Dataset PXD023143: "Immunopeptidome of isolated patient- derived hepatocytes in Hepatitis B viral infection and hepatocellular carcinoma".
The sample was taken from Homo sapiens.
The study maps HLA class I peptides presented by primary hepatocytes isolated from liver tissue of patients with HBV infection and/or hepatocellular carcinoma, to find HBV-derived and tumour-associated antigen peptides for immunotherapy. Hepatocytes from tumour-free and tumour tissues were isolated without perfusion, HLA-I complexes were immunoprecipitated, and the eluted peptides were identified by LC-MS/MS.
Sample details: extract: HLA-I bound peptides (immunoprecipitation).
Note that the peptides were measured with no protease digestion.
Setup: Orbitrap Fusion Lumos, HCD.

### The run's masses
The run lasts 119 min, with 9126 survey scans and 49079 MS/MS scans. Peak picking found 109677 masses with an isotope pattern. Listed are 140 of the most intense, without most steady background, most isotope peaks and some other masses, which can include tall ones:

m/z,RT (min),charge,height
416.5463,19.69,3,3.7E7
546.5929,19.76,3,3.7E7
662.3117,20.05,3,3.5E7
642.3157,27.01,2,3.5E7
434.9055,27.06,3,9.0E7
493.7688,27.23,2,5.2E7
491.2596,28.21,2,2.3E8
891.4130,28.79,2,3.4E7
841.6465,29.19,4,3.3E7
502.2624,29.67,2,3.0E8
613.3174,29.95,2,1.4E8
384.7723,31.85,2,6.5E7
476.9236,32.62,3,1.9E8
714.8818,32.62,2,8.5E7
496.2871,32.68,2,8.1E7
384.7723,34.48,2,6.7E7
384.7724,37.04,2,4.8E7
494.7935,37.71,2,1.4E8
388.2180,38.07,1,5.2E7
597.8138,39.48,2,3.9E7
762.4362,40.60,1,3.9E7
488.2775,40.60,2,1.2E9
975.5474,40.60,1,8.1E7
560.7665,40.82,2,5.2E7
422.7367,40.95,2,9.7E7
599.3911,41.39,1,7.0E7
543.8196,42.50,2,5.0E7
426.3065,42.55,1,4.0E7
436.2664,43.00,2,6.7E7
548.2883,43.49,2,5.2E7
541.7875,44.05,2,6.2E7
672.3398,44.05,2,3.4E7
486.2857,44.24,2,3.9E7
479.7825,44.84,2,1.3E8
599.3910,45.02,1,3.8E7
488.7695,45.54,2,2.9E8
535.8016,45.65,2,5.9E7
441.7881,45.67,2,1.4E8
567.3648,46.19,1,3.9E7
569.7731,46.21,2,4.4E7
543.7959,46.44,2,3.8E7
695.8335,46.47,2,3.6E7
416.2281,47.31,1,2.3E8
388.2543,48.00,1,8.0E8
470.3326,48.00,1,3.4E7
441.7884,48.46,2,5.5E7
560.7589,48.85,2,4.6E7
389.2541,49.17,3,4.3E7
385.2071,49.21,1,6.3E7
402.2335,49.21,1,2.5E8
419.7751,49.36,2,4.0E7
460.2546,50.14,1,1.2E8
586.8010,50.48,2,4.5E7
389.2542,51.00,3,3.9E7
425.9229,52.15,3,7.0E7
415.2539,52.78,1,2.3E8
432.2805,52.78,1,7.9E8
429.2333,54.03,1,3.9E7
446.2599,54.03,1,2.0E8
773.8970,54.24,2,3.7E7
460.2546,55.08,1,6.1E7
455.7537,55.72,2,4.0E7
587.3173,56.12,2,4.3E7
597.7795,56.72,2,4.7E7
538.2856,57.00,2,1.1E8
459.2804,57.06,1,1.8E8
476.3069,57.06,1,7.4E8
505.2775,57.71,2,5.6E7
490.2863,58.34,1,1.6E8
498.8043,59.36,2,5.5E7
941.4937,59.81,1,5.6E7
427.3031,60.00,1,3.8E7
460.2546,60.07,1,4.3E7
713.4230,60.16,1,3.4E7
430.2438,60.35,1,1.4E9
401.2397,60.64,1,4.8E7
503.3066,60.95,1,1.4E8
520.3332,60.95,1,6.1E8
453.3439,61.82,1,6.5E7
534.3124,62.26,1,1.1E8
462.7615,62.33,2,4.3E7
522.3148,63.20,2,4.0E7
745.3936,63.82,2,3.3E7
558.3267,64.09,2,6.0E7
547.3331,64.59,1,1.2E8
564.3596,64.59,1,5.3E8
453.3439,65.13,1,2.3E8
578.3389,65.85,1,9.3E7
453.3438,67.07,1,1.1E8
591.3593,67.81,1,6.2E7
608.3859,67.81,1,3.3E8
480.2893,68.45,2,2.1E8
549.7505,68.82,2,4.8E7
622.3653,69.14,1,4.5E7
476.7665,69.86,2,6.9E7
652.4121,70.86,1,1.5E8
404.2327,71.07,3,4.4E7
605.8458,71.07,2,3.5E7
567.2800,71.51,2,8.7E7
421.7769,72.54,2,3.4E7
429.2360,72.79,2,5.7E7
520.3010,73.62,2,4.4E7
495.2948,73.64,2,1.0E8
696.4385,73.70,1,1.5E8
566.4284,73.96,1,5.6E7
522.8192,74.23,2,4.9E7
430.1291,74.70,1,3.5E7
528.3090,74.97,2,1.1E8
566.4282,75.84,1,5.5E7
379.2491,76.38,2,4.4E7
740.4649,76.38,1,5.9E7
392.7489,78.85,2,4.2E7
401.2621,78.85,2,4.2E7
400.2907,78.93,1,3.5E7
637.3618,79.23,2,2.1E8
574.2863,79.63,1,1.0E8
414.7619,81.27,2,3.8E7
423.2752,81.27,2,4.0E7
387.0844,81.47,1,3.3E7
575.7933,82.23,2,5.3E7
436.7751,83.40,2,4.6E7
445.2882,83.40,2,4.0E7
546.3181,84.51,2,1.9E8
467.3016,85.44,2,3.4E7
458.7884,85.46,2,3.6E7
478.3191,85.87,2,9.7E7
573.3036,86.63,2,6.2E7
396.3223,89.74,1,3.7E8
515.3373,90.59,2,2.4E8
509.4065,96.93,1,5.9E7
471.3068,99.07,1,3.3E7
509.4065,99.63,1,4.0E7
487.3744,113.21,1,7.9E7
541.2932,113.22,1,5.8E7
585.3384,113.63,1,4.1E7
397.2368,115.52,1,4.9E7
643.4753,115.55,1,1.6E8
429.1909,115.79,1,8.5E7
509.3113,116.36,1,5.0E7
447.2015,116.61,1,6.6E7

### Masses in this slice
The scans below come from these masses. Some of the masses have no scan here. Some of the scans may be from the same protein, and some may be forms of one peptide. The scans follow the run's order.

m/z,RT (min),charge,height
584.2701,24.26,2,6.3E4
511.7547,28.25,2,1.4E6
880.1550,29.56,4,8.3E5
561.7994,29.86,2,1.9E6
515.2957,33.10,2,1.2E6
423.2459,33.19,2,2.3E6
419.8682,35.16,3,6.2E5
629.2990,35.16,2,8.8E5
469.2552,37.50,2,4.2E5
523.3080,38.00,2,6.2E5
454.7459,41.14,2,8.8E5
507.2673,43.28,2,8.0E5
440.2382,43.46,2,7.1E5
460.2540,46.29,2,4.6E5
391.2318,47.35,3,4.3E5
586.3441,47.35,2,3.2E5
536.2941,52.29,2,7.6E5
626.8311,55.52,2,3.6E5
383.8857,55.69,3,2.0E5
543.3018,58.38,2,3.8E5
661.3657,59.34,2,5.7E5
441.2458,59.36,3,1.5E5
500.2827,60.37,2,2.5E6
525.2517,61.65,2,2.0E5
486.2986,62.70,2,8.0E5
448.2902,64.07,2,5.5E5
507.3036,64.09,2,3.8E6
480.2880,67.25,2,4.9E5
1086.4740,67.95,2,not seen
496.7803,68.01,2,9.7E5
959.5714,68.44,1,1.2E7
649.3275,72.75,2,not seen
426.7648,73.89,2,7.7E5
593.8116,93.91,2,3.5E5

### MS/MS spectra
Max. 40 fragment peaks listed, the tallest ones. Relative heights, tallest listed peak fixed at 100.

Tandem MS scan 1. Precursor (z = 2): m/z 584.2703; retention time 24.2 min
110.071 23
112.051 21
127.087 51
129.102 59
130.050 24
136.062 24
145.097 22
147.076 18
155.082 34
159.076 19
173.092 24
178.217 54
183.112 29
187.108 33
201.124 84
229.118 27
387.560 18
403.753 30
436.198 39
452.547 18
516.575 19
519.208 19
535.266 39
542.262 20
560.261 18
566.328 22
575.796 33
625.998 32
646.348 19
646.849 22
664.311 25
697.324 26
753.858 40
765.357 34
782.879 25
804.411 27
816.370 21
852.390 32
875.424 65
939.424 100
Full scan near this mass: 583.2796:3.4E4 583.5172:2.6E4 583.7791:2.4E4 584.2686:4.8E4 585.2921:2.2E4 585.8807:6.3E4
Ions assigned: y3 436.198, y4 535.266, y5 664.311, y6 765.357, y7 852.390, y8 939.424, b2 229.118, y8-CH4SO 875.424, a2 201.124
Best candidate: EVSSTEVNM(+15.99)R [0.99]

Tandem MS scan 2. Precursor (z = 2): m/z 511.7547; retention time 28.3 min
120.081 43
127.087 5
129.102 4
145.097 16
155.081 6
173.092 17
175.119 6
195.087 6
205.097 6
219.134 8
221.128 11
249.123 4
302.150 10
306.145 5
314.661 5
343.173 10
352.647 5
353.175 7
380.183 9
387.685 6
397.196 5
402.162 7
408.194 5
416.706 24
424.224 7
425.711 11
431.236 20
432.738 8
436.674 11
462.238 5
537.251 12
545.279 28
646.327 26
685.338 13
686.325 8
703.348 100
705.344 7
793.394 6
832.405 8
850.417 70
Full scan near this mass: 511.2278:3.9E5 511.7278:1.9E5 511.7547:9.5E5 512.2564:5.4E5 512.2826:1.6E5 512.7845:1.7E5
Ions assigned: y1 175.119, y4 431.236, y5 545.279, y6 646.327, y7 703.348, y8 850.417, y8 2+ 425.711, b2 173.092, y6-H2O 2+ 314.661, y7-H2O 685.338, y7-NH3 686.325, y7-H2O 2+ 343.173, y8-H2O 832.405, y8-H2O 2+ 416.706, b2-H2O 155.081, b3-H2O 302.150, a2 145.097, int FG 205.097, int TF-CO 221.128, int TF 249.123, int TFG 306.145, imm F 120.081
Best candidate: ATFGTNGAQR [0.99]

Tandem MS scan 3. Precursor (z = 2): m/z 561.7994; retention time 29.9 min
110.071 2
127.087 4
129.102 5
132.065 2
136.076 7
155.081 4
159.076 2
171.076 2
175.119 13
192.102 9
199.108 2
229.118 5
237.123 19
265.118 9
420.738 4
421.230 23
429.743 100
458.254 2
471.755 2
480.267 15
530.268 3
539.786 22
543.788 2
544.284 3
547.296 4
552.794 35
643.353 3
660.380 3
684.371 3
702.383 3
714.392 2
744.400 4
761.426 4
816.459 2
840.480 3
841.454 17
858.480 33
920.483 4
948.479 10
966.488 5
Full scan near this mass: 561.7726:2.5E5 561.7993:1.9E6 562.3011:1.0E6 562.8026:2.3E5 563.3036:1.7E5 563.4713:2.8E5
Ions assigned: y1 175.119, y4 547.296, y5 660.380, y6 761.426, y7 858.480, y7 2+ 429.743, y8 2+ 480.267, b2 265.118, b8 948.479, y4-NH3 530.268, y5-NH3 643.353, y6-NH3 744.400, y7-NH3 841.454, y7-H2O 2+ 420.738, y7-NH3 2+ 421.230, y8-NH3 2+ 471.755, a2 237.123, a8 920.483, prec-H2O 2+ 552.794, int TP 199.108, int PTISRE 684.371, imm Y 136.076
Best candidate: YTPTISRER [0.99]

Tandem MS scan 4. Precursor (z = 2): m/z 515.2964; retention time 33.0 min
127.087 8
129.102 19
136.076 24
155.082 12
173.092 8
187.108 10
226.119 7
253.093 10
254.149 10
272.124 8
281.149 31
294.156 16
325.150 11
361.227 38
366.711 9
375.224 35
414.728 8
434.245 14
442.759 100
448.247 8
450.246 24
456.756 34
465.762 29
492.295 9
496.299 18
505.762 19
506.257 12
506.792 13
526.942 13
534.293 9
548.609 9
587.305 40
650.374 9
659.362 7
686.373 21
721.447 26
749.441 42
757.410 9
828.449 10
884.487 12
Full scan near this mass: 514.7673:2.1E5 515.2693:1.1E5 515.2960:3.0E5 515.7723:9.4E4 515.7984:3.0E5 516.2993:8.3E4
Ions assigned: y2 281.149, y5 534.293, b4 496.299, b6 650.374, b7 749.441, b7 2+ 375.224, b8 2+ 456.756, b7-NH3 2+ 366.711, b8-NH3 2+ 448.247, a7 721.447, int PGV 254.149, imm Y 136.076
Best candidate: RPNKPGVYV [0.98]

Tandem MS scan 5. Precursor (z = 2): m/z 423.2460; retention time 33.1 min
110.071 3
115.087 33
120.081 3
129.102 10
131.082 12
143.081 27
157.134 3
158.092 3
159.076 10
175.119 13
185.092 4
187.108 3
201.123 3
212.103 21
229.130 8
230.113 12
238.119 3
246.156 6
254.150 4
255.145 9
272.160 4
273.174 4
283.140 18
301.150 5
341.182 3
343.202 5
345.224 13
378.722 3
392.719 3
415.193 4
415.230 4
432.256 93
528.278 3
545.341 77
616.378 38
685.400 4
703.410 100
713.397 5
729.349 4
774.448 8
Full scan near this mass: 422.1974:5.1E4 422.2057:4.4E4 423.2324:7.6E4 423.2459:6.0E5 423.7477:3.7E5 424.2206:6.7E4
Ions assigned: y1 175.119, y2 246.156, y3 345.224, y4 432.256, y5 545.341, y5 2+ 273.174, y6 616.378, y7 703.410, y8 774.448, b2 143.081, b3 230.113, b4 301.150, y1-NH3 158.092, y2-NH3 229.130, y4-NH3 415.230, y7-H2O 685.400, y7-H2O 2+ 343.202, y8-H2O 2+ 378.722, b3-H2O 212.103, b4-H2O 283.140, a2 115.087, int AS-CO 131.082, int AS 159.076, int SV 187.108, int IS 201.123, int SAI-H2O 254.150, int SAI 272.160
Best candidate: AASAISVAR [0.99]

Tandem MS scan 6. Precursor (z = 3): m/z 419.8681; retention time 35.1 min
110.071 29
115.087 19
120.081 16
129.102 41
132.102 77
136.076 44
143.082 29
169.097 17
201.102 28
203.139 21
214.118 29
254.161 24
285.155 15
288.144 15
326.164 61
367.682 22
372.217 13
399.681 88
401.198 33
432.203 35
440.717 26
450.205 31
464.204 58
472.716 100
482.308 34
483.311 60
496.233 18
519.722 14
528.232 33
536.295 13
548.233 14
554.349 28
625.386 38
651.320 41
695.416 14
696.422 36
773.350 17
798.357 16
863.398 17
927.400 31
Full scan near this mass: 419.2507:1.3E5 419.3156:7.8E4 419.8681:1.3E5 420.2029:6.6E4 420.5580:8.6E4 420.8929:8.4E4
Ions assigned: y1 132.102, y2 203.139, b4 536.295, b5 651.320, b5 2+ 326.164, b6 798.357, b6 2+ 399.681, b7 927.400, b7 2+ 464.204, b8 2+ 528.232, b7-CH4SO 863.398, b8-NH3 2+ 519.722, imm H 110.071
Best candidate: HRLEDM(+15.99)EQAL [0.99]

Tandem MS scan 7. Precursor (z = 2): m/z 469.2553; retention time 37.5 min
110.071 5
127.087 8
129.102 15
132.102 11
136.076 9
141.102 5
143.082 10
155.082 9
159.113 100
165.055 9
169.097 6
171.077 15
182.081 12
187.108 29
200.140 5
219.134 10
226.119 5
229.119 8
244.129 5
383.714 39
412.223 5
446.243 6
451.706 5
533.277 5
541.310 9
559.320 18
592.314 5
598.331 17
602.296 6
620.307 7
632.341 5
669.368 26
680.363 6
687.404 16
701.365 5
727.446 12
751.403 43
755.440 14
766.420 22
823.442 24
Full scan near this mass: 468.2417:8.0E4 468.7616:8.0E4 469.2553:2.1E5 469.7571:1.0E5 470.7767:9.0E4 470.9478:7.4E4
Ions assigned: y1 132.102, y2 219.134, y6 680.363, y7 751.403, b2 187.108, b6 632.341, y7-CH4SO 687.404, b2-H2O 169.097, b7-H2O 701.365, a2 159.113, int AKVM(+15.99) 446.243
Best candidate: SVAKVM(+15.99)SSL [0.98]

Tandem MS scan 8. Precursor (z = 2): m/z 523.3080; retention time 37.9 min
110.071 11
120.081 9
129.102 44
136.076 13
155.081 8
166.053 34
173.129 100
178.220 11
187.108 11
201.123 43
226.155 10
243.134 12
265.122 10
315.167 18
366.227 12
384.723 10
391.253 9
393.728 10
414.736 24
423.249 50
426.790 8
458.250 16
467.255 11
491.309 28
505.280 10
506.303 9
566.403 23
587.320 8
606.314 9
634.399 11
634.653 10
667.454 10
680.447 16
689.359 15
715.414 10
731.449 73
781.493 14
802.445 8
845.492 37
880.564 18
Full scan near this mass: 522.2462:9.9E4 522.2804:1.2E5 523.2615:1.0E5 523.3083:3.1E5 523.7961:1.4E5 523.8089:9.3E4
Ions assigned: y1 166.053, y2 265.122, y4 506.303, y5 634.399, y6 731.449, y6 2+ 366.227, y7 845.492, y7 2+ 423.249, b2 201.123, b3 315.167, b7 781.493, b7 2+ 391.253, b8 880.564, y6-CH4SO 667.454, y7-NH3 2+ 414.736, a2 173.129, prec-CH4SO 2+ 491.309, int PK 226.155, int PKKLV 566.403
Best candidate: SINPKKLVM(+15.99) [0.99]

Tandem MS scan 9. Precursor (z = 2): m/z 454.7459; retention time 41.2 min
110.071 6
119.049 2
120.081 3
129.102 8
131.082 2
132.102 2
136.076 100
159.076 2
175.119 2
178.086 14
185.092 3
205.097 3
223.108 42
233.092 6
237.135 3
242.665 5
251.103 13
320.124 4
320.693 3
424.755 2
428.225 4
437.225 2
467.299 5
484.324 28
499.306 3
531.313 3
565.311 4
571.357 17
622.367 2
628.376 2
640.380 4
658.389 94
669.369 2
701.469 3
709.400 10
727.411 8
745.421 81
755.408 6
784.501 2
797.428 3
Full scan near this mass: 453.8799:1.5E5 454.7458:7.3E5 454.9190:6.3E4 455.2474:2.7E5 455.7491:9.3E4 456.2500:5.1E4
Ions assigned: y1 132.102, y4 484.324, y4 2+ 242.665, y5 571.357, y6 658.389, y7 745.421, b2 251.103, y4-NH3 467.299, y6-H2O 640.380, y6-H2O 2+ 320.693, y7-H2O 727.411, b2-H2O 233.092, b3-H2O 320.124, a2 223.108, int SP 185.092, int SSPR 428.225, imm Y 136.076
Best candidate: YSSSPRVL [0.99]

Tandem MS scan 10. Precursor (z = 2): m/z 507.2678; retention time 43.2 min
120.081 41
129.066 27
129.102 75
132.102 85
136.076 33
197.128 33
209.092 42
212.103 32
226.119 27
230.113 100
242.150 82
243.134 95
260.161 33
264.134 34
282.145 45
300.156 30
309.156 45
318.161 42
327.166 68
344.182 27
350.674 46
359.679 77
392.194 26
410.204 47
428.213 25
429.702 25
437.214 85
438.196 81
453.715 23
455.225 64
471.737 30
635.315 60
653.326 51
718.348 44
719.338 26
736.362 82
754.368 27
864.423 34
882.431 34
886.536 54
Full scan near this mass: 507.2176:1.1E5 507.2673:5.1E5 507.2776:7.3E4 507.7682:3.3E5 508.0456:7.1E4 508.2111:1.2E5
Ions assigned: y1 132.102, y2 260.161, b2 226.119, b3 327.166, b4 455.225, b6 653.326, b7 754.368, b8 882.431, y2-H2O 242.150, y2-NH3 243.134, y3-NH3 344.182, b2-NH3 209.092, b3-H2O 309.156, b4-H2O 437.214, b4-NH3 438.196, b6-H2O 635.315, b7-H2O 736.362, b8-H2O 864.423, int TQ-H2O 212.103, int TQ 230.113, int PTT-H2O 282.145, int PTT 300.156, int TQPT 428.213
Best candidate: QPTQPTTQL [0.95]

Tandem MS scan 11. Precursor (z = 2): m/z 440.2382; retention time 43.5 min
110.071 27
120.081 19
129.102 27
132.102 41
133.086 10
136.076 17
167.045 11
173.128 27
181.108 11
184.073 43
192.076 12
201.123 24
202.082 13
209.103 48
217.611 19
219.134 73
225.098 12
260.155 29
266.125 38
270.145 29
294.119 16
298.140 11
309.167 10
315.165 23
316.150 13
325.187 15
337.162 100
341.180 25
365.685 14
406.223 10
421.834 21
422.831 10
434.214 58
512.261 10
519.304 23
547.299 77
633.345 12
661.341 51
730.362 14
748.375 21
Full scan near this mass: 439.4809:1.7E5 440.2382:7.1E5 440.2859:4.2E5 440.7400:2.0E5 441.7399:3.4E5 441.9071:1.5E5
Ions assigned: y1 132.102, y2 219.134, b2 209.103, b3 266.125, b4 337.162, b5 434.214, b5 2+ 217.611, b6 547.299, b7 661.341, b8 748.375, y2-H2O 201.123, y3-H2O 315.165, y3-NH3 316.150, b8-H2O 730.362, b8-H2O 2+ 365.685, a2 181.108, a4 309.167, a5 406.223, a6 519.304, a7 633.345, int NS-H2O 184.073, int NS 202.082, int PIN 325.187, imm H 110.071
Best candidate: AHGAPINSL [0.99]

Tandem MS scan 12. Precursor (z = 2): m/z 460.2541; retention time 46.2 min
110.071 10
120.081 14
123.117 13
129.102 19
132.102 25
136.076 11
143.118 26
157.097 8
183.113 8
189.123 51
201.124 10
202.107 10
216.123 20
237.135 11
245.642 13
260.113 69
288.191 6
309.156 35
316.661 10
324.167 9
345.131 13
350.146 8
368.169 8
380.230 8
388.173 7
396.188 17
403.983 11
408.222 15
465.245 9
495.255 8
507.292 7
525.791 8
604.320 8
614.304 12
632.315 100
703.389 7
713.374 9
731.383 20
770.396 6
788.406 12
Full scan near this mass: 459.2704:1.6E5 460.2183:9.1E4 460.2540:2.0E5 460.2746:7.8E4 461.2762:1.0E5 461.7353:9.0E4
Ions assigned: y1 132.102, y2 189.123, y3 288.191, b2 237.135, b3 324.167, b6 632.315, b6 2+ 316.661, b7 731.383, b8 788.406, b4-H2O 2+ 202.107, b6-H2O 614.304, b7-H2O 713.374, b8-H2O 770.396, a6 604.320, a7 703.389, int VG-CO 129.102, int VG 157.097, int PPN 309.156, int SPPN 396.188, int PPNV 408.222, int PPNVG 465.245, imm H 110.071
Best candidate: VHSPPNVGL [0.99]

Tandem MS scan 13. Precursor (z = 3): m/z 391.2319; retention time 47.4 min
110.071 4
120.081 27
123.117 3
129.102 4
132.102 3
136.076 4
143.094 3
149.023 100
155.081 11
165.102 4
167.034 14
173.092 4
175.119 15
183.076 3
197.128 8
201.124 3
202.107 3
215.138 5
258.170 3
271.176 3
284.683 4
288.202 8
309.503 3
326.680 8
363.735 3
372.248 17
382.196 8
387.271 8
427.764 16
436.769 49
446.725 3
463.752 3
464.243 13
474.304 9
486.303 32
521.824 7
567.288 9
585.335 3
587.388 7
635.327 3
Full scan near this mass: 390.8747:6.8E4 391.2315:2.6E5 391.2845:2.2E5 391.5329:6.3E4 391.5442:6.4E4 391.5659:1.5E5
Ions assigned: y1 175.119, y2 288.202, y3 387.271, y4 474.304, y5 587.388, y6 2+ 372.248, y7 2+ 436.769, y8 2+ 486.303, y9 2+ 521.824, y2-NH3 271.176, y6-NH3 2+ 363.735, y7-H2O 2+ 427.764, b2-H2O 183.076, b5-H2O 567.288, a2 173.092, int LS 201.124
Best candidate: EAVERLSVLR [0.99]

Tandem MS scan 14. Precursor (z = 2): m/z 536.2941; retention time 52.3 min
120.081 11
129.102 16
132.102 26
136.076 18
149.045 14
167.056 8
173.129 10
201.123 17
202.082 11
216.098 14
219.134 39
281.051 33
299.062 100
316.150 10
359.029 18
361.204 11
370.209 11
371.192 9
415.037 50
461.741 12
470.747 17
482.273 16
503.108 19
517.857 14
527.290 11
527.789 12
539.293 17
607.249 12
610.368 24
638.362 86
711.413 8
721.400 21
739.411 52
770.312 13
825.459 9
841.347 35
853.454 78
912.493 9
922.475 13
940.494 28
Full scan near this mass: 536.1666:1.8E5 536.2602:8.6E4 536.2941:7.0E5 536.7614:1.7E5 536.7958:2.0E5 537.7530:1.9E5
Ions assigned: y1 132.102, y2 219.134, b4 482.273, b5 539.293, b6 638.362, b7 739.411, b7 2+ 370.209, b8 853.454, b9 940.494, b9 2+ 470.747, y2-H2O 201.123, y3-NH3 316.150, b7-H2O 721.400, b7-H2O 2+ 361.204, b9-H2O 922.475, b9-H2O 2+ 461.741, a6 610.368, a7 711.413, a8 825.459, a9 912.493, prec-H2O 2+ 527.290, int NS 202.082, int TN 216.098, prec-H2O 2+ 13C 527.789
Best candidate: RPLDGVTNSL [0.99]

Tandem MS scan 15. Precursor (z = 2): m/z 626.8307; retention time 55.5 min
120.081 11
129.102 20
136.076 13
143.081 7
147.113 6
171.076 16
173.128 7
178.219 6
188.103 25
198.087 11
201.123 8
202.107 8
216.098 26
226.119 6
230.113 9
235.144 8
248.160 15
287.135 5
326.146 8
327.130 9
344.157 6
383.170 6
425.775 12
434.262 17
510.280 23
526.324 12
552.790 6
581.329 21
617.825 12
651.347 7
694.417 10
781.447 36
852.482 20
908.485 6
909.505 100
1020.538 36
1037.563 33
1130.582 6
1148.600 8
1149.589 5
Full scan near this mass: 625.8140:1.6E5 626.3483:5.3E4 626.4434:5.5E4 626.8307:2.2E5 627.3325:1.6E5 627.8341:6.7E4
Ions assigned: y1 147.113, y2 248.160, y4 434.262, y5 581.329, y6 694.417, y7 781.447, y8 852.482, y9 909.505, y10 1037.563, b2 216.098, b3 344.157, y1-H2O 129.102, y10-NH3 1020.538, y10-H2O 2+ 510.280, b2-H2O 198.087, b3-H2O 326.146, b3-NH3 327.130, b4-H2O 383.170, a2 188.103, prec-H2O 2+ 617.825, int SL-CO 173.128, int SL 201.123, int TQ 230.113, int TQG 287.135, imm F 120.081
Best candidate: NTQGASLFSVTK [0.99]

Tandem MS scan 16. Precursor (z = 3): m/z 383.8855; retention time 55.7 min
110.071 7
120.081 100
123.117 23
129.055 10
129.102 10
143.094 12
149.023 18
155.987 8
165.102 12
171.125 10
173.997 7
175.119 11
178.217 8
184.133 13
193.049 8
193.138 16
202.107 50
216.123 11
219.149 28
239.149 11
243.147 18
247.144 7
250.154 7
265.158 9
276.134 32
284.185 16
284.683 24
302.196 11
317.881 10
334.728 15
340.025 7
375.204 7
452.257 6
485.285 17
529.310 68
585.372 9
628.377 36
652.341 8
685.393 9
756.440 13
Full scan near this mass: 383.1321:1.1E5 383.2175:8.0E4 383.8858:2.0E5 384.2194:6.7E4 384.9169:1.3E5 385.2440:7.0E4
Ions assigned: y1 175.119, y4 529.310, y4 2+ 265.158, y5 628.377, y6 756.440, y7 2+ 452.257, b2 247.144, a2 219.149, int VFQ 375.204, imm F 120.081
Best candidate: FVFQVPKER [0.99]

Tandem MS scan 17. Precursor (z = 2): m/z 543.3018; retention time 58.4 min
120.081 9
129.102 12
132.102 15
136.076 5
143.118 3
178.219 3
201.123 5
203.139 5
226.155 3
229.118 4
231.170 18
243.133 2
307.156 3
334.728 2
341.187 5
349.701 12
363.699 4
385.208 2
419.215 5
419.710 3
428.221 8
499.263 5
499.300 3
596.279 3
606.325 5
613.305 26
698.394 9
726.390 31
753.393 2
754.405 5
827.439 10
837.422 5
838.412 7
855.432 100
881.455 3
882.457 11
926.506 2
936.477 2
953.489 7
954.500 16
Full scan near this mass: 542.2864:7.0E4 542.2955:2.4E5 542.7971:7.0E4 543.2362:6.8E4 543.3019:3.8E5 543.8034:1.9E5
Ions assigned: y1 132.102, y2 231.170, b4 499.263, b5 613.305, b5 2+ 307.156, b6 726.390, b6 2+ 363.699, b7 855.432, b7 2+ 428.221, b8 954.500, b5-NH3 596.279, b7-H2O 837.422, b7-NH3 838.412, b7-H2O 2+ 419.215, b7-NH3 2+ 419.710, a6 698.394, a7 827.439, a8 926.506, int EV-CO 201.123, int EV 229.118, int IE 243.133
Best candidate: QRVDNIEVL [0.99]

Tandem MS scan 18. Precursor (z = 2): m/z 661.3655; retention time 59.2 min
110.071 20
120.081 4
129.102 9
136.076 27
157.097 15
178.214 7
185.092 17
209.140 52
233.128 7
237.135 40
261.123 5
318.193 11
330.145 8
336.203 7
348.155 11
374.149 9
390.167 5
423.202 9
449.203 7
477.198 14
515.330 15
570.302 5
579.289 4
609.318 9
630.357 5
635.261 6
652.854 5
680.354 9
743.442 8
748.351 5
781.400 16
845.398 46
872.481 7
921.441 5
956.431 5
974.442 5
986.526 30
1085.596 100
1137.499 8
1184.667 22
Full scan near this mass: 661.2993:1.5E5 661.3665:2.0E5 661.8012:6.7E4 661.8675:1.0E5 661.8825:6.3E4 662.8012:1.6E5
Ions assigned: y4 515.330, y5 630.357, y6 743.442, y7 872.481, y8 986.526, y9 1085.596, y10 1184.667, b2 237.135, b3 336.203, b5 579.289, b8 921.441, b3-H2O 318.193, a2 209.140, prec-NH3 2+ 652.854, imm H 110.071
Best candidate: HVVNEIDNILR [0.99]
Probable second peptide in the scan: SPYEPLNFHAM(+15.99), 2+, precursor 661.30. Ions: b2 185.092, b3 348.155, y3 374.149, b4 477.198, y5 635.261, y7 845.398, y8 974.442, y9 1137.499

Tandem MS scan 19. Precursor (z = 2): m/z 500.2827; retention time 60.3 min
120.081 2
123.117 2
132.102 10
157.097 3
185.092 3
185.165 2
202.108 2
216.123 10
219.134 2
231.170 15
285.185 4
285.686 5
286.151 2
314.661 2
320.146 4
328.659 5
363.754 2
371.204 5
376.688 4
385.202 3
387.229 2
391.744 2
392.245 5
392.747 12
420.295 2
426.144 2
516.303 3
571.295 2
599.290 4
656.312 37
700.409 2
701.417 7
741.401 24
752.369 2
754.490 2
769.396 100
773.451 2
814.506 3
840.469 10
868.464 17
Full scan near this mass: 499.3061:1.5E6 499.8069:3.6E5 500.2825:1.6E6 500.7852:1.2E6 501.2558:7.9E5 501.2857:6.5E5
Ions assigned: y1 132.102, y2 231.170, b5 599.290, b6 656.312, b6 2+ 328.659, b7 769.396, b7 2+ 385.202, b8 868.464, b6-NH3 2+ 320.146, b7-NH3 752.369, b7-NH3 2+ 376.688, a5 571.295, a7 741.401, a8 840.469, int VG 157.097
Best candidate: NRDNVGLVL [0.98]

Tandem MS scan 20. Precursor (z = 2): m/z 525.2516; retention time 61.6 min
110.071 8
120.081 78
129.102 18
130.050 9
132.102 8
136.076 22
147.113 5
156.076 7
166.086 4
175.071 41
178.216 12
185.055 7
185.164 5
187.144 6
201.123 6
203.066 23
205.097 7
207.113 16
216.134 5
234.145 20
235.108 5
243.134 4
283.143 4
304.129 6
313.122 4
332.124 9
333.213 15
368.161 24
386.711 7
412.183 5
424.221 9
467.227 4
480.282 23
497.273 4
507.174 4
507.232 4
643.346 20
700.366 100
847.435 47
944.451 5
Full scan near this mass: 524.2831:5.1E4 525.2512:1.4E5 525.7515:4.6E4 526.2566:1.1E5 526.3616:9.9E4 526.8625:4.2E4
Ions assigned: y1 147.113, y2 234.145, y3 333.213, y4 480.282, y5 643.346, y6 700.366, y7 847.435, y7 2+ 424.221, b2 203.066, y1-H2O 129.102, y2-H2O 216.134, b2-H2O 185.055, b3-H2O 332.124, a2 175.071, int FG 205.097, int SF-CO 207.113, int SF 235.108, int FGY 368.161, int GYFV 467.227, imm F 120.081, imm Y 136.076
Best candidate: DSFGYFVSK [0.99]

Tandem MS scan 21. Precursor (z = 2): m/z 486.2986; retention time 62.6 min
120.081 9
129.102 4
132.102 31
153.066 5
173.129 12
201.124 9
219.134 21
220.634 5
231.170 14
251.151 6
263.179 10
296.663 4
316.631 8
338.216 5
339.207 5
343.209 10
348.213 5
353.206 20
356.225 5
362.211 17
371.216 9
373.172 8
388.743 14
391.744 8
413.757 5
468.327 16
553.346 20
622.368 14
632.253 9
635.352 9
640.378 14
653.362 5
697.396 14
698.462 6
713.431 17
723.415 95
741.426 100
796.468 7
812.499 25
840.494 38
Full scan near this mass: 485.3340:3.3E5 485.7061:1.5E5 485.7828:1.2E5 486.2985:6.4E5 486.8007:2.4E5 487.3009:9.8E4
Ions assigned: y1 132.102, y2 231.170, b3 343.209, b4 2+ 220.634, b5 553.346, b6 640.378, b7 741.426, b7 2+ 371.216, b8 840.494, b6-H2O 622.368, b7-H2O 723.415, b7-H2O 2+ 362.211, a7 713.431, a8 812.499, int LS-CO 173.129, int LS 201.124
Best candidate: SRVPLSTVL [0.99]

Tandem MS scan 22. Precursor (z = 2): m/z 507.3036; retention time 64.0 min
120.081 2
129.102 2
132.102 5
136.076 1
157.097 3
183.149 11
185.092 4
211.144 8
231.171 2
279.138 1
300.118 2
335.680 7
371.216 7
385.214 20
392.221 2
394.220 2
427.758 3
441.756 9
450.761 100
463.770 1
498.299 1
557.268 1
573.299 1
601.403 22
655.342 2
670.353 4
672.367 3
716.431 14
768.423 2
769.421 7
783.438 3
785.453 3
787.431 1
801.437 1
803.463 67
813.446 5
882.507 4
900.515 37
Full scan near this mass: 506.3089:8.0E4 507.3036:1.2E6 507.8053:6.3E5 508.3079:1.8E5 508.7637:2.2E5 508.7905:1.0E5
Ions assigned: y1 132.102, y2 231.171, y5 601.403, y6 716.431, y7 803.463, y8 900.515, y8 2+ 450.761, b2 211.144, b6 670.353, b6 2+ 335.680, b7 783.438, b7 2+ 392.221, b8 882.507, b8 2+ 441.756, y7-H2O 785.453, a2 183.149, prec-H2O 2+ 498.299, int PS-CO 157.097, int PS 185.092, int PSD 300.118, int PSDTR 557.268
Best candidate: LPSDTRLVL [0.99]

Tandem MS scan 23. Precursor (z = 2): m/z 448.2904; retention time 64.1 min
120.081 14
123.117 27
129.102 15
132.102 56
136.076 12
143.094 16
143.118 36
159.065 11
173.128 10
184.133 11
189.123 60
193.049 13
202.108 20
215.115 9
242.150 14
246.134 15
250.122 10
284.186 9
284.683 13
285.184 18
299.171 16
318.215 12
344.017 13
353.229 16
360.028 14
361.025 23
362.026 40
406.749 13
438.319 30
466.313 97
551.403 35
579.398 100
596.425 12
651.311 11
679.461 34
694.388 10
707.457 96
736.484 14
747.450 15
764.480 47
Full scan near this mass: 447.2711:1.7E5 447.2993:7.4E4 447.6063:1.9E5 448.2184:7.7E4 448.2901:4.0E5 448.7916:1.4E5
Ions assigned: y1 132.102, y2 189.123, b3 353.229, b4 466.313, b5 579.398, b6 707.457, b7 764.480, y3-H2O 299.171, b7-NH3 747.450, a4 438.319, a5 551.403, a6 679.461, a7 736.484, int LQ 242.150
Best candidate: RPVILQGL [0.98]

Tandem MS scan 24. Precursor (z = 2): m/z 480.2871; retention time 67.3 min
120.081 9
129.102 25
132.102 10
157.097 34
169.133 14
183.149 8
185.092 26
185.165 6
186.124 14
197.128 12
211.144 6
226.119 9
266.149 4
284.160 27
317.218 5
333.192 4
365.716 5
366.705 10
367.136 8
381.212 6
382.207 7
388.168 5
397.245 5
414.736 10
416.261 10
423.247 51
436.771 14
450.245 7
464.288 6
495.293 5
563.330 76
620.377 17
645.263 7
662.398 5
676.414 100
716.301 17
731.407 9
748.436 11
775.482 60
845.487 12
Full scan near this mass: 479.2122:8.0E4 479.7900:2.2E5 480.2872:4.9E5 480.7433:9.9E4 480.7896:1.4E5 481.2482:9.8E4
Ions assigned: y1 132.102, y3 416.261, y4 563.330, y5 676.414, y6 775.482, y7 2+ 436.771, b2 185.092, b3 284.160, b4 397.245, b7 2+ 414.736, b3-H2O 266.149, a2 157.097, int PV-CO 169.133, int PV 197.128, imm F 120.081
Best candidate: SPVLFQRL [0.99]
Probable second peptide in the scan: LPQGVFGKL, 2+, precursor 479.79. Ions: b2 211.144, y3 317.218, y4 464.288, b5 495.293, y6 620.377, y7 748.436, y8 845.487

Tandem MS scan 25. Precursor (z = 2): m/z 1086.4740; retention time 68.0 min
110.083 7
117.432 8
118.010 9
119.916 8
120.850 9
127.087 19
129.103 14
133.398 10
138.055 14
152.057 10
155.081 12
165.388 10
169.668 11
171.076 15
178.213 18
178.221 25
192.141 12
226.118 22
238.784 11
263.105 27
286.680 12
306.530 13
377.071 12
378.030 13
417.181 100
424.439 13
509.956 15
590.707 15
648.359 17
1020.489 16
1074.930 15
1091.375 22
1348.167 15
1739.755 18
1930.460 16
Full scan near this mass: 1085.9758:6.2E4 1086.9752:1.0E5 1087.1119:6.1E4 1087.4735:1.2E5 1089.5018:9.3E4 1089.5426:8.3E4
Ions assigned: no assignments
Best candidate: not identified

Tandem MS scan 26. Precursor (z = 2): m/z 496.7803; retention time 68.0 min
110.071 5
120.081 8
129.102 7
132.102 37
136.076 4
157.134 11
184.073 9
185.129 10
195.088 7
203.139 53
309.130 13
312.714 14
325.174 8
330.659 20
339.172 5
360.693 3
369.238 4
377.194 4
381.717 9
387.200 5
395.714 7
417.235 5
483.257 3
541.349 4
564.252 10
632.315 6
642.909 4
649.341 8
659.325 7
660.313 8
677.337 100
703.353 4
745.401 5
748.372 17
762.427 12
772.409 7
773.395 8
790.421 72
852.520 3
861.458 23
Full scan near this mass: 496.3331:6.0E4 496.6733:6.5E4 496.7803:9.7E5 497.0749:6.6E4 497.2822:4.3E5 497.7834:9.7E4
Ions assigned: y1 132.102, y2 203.139, b2 195.088, b3 309.130, b6 564.252, b7 677.337, b7 2+ 339.172, b8 790.421, b8 2+ 395.714, b9 861.458, y2-H2O 185.129, b7-H2O 659.325, b7-NH3 660.313, b7-NH3 2+ 330.659, b8-H2O 772.409, b8-NH3 773.395, b8-NH3 2+ 387.200, a7 649.341, a8 762.427, imm H 110.071
Best candidate: GHNPTGLLAL [0.99]

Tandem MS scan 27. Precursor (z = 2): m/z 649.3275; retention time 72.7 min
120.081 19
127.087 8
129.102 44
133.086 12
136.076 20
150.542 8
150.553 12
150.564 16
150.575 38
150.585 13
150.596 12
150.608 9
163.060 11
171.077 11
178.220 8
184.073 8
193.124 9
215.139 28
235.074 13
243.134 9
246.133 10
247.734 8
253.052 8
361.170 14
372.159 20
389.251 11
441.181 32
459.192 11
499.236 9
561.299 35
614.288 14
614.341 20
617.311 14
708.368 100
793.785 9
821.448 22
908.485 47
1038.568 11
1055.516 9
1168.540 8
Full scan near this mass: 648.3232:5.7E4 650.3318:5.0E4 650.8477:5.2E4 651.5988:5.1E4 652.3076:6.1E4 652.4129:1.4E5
Ions assigned: y3 389.251, y5 561.299, y6 708.368, y7 821.448, y8 908.485, y9 1055.516, b2 243.134, b3-H2O 372.159, b4-H2O 459.192, a2 215.139, int M(+15.99)S 235.074, imm F 120.081
Best candidate: EIM(+15.99)SIFGDITR [0.99]

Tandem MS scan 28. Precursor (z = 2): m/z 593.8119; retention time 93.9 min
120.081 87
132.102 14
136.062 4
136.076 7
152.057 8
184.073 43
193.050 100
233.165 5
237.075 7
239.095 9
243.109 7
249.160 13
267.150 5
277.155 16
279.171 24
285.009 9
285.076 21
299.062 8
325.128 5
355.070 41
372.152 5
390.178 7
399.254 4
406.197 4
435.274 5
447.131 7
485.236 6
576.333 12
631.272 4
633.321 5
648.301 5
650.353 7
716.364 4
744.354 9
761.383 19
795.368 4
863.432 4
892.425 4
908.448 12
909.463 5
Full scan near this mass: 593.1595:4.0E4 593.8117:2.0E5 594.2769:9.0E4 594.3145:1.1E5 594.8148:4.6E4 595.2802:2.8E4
Ions assigned: y1 132.102, y2 279.171, b2 277.155, b5 633.321, b6 761.383, b7 908.448, b6-NH3 744.354, a2 249.160, int ENQ 372.152, int NQF 390.178, int YIE 406.197, int IENQ 485.236, imm F 120.081, imm Y 136.076
Best candidate: IYIENQFFI [0.60] or LYIENQFFI [0.35]
Leucine and isoleucine cannot be told apart here.

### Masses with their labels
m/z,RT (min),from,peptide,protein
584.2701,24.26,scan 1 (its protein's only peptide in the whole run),EVSSTEVNM(+15.99)R,FCRL6 (rests on one peptide)
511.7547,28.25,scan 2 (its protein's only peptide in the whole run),ATFGTNGAQR,HRG (rests on one peptide)
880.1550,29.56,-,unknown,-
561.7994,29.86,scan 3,YTPTISRER,PSMB2
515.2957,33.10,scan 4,RPNKPGVYV,PLG
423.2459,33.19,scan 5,AASAISVAR,SERPING1
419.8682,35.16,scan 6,HRLEDM(+15.99)EQAL,SERPING1
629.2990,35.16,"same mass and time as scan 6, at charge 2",HRLEDM(+15.99)EQAL,SERPING1
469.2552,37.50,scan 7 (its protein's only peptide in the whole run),SVAKVM(+15.99)SSL,ZZEF1 (rests on one peptide)
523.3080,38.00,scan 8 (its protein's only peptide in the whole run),SINPKKLVM(+15.99),CTBS (rests on one peptide)
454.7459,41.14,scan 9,YSSSPRVL,SERPING1
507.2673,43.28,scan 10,QPTQPTTQL,SERPING1
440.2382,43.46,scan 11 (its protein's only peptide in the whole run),AHGAPINSL,WDR55 (rests on one peptide)
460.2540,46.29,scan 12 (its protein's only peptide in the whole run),VHSPPNVGL,PHIP (rests on one peptide)
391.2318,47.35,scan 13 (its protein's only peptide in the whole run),EAVERLSVLR,UBXN6 (rests on one peptide)
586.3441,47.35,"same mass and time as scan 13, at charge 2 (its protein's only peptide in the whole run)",EAVERLSVLR,UBXN6 (rests on one peptide)
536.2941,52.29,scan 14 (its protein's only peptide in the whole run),RPLDGVTNSL,PLCD1 (rests on one peptide)
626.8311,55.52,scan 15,NTQGASLFSVTK,PLG
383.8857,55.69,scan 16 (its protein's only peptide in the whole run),FVFQVPKER,INTS15 (rests on one peptide)
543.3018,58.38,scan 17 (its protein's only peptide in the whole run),QRVDNIEVL,MAP3K5 (rests on one peptide)
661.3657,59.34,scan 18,HVVNEIDNILR,KCNAB1
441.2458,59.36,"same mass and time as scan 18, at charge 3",HVVNEIDNILR,KCNAB1
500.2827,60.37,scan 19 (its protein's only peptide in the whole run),NRDNVGLVL,ANGEL1 (rests on one peptide)
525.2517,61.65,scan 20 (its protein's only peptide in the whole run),DSFGYFVSK,ABR (rests on one peptide)
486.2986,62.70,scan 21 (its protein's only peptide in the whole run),SRVPLSTVL,NISCH (rests on one peptide)
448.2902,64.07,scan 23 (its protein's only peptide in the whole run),RPVILQGL,JMJD8 (rests on one peptide)
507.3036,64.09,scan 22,LPSDTRLVL,SERPING1
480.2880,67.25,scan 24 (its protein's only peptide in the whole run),SPVLFQRL,PIGN (rests on one peptide)
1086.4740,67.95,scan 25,unknown,-
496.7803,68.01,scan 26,GHNPTGLLAL,ADD3
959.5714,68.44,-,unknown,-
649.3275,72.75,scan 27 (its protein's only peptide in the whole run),EIM(+15.99)SIFGDITR,UGT2B7 (rests on one peptide)
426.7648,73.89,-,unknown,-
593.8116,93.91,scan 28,IYIENQFFI (I or L uncertain),PLD1 (or a close relative)

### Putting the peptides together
- Scans 4 and 15: 2 peptides of Plasminogen (PLG, P00747). These scans cover residues 27-38 and 786-794 of its 810 residues.
- Scans 5, 6, 9, 10 and 22: 5 peptides of Plasma protease C1 inhibitor (SERPING1, P05155). These scans cover residues 101-109, 244-251, 281-289, 365-374 and 458-466 of its 500 residues.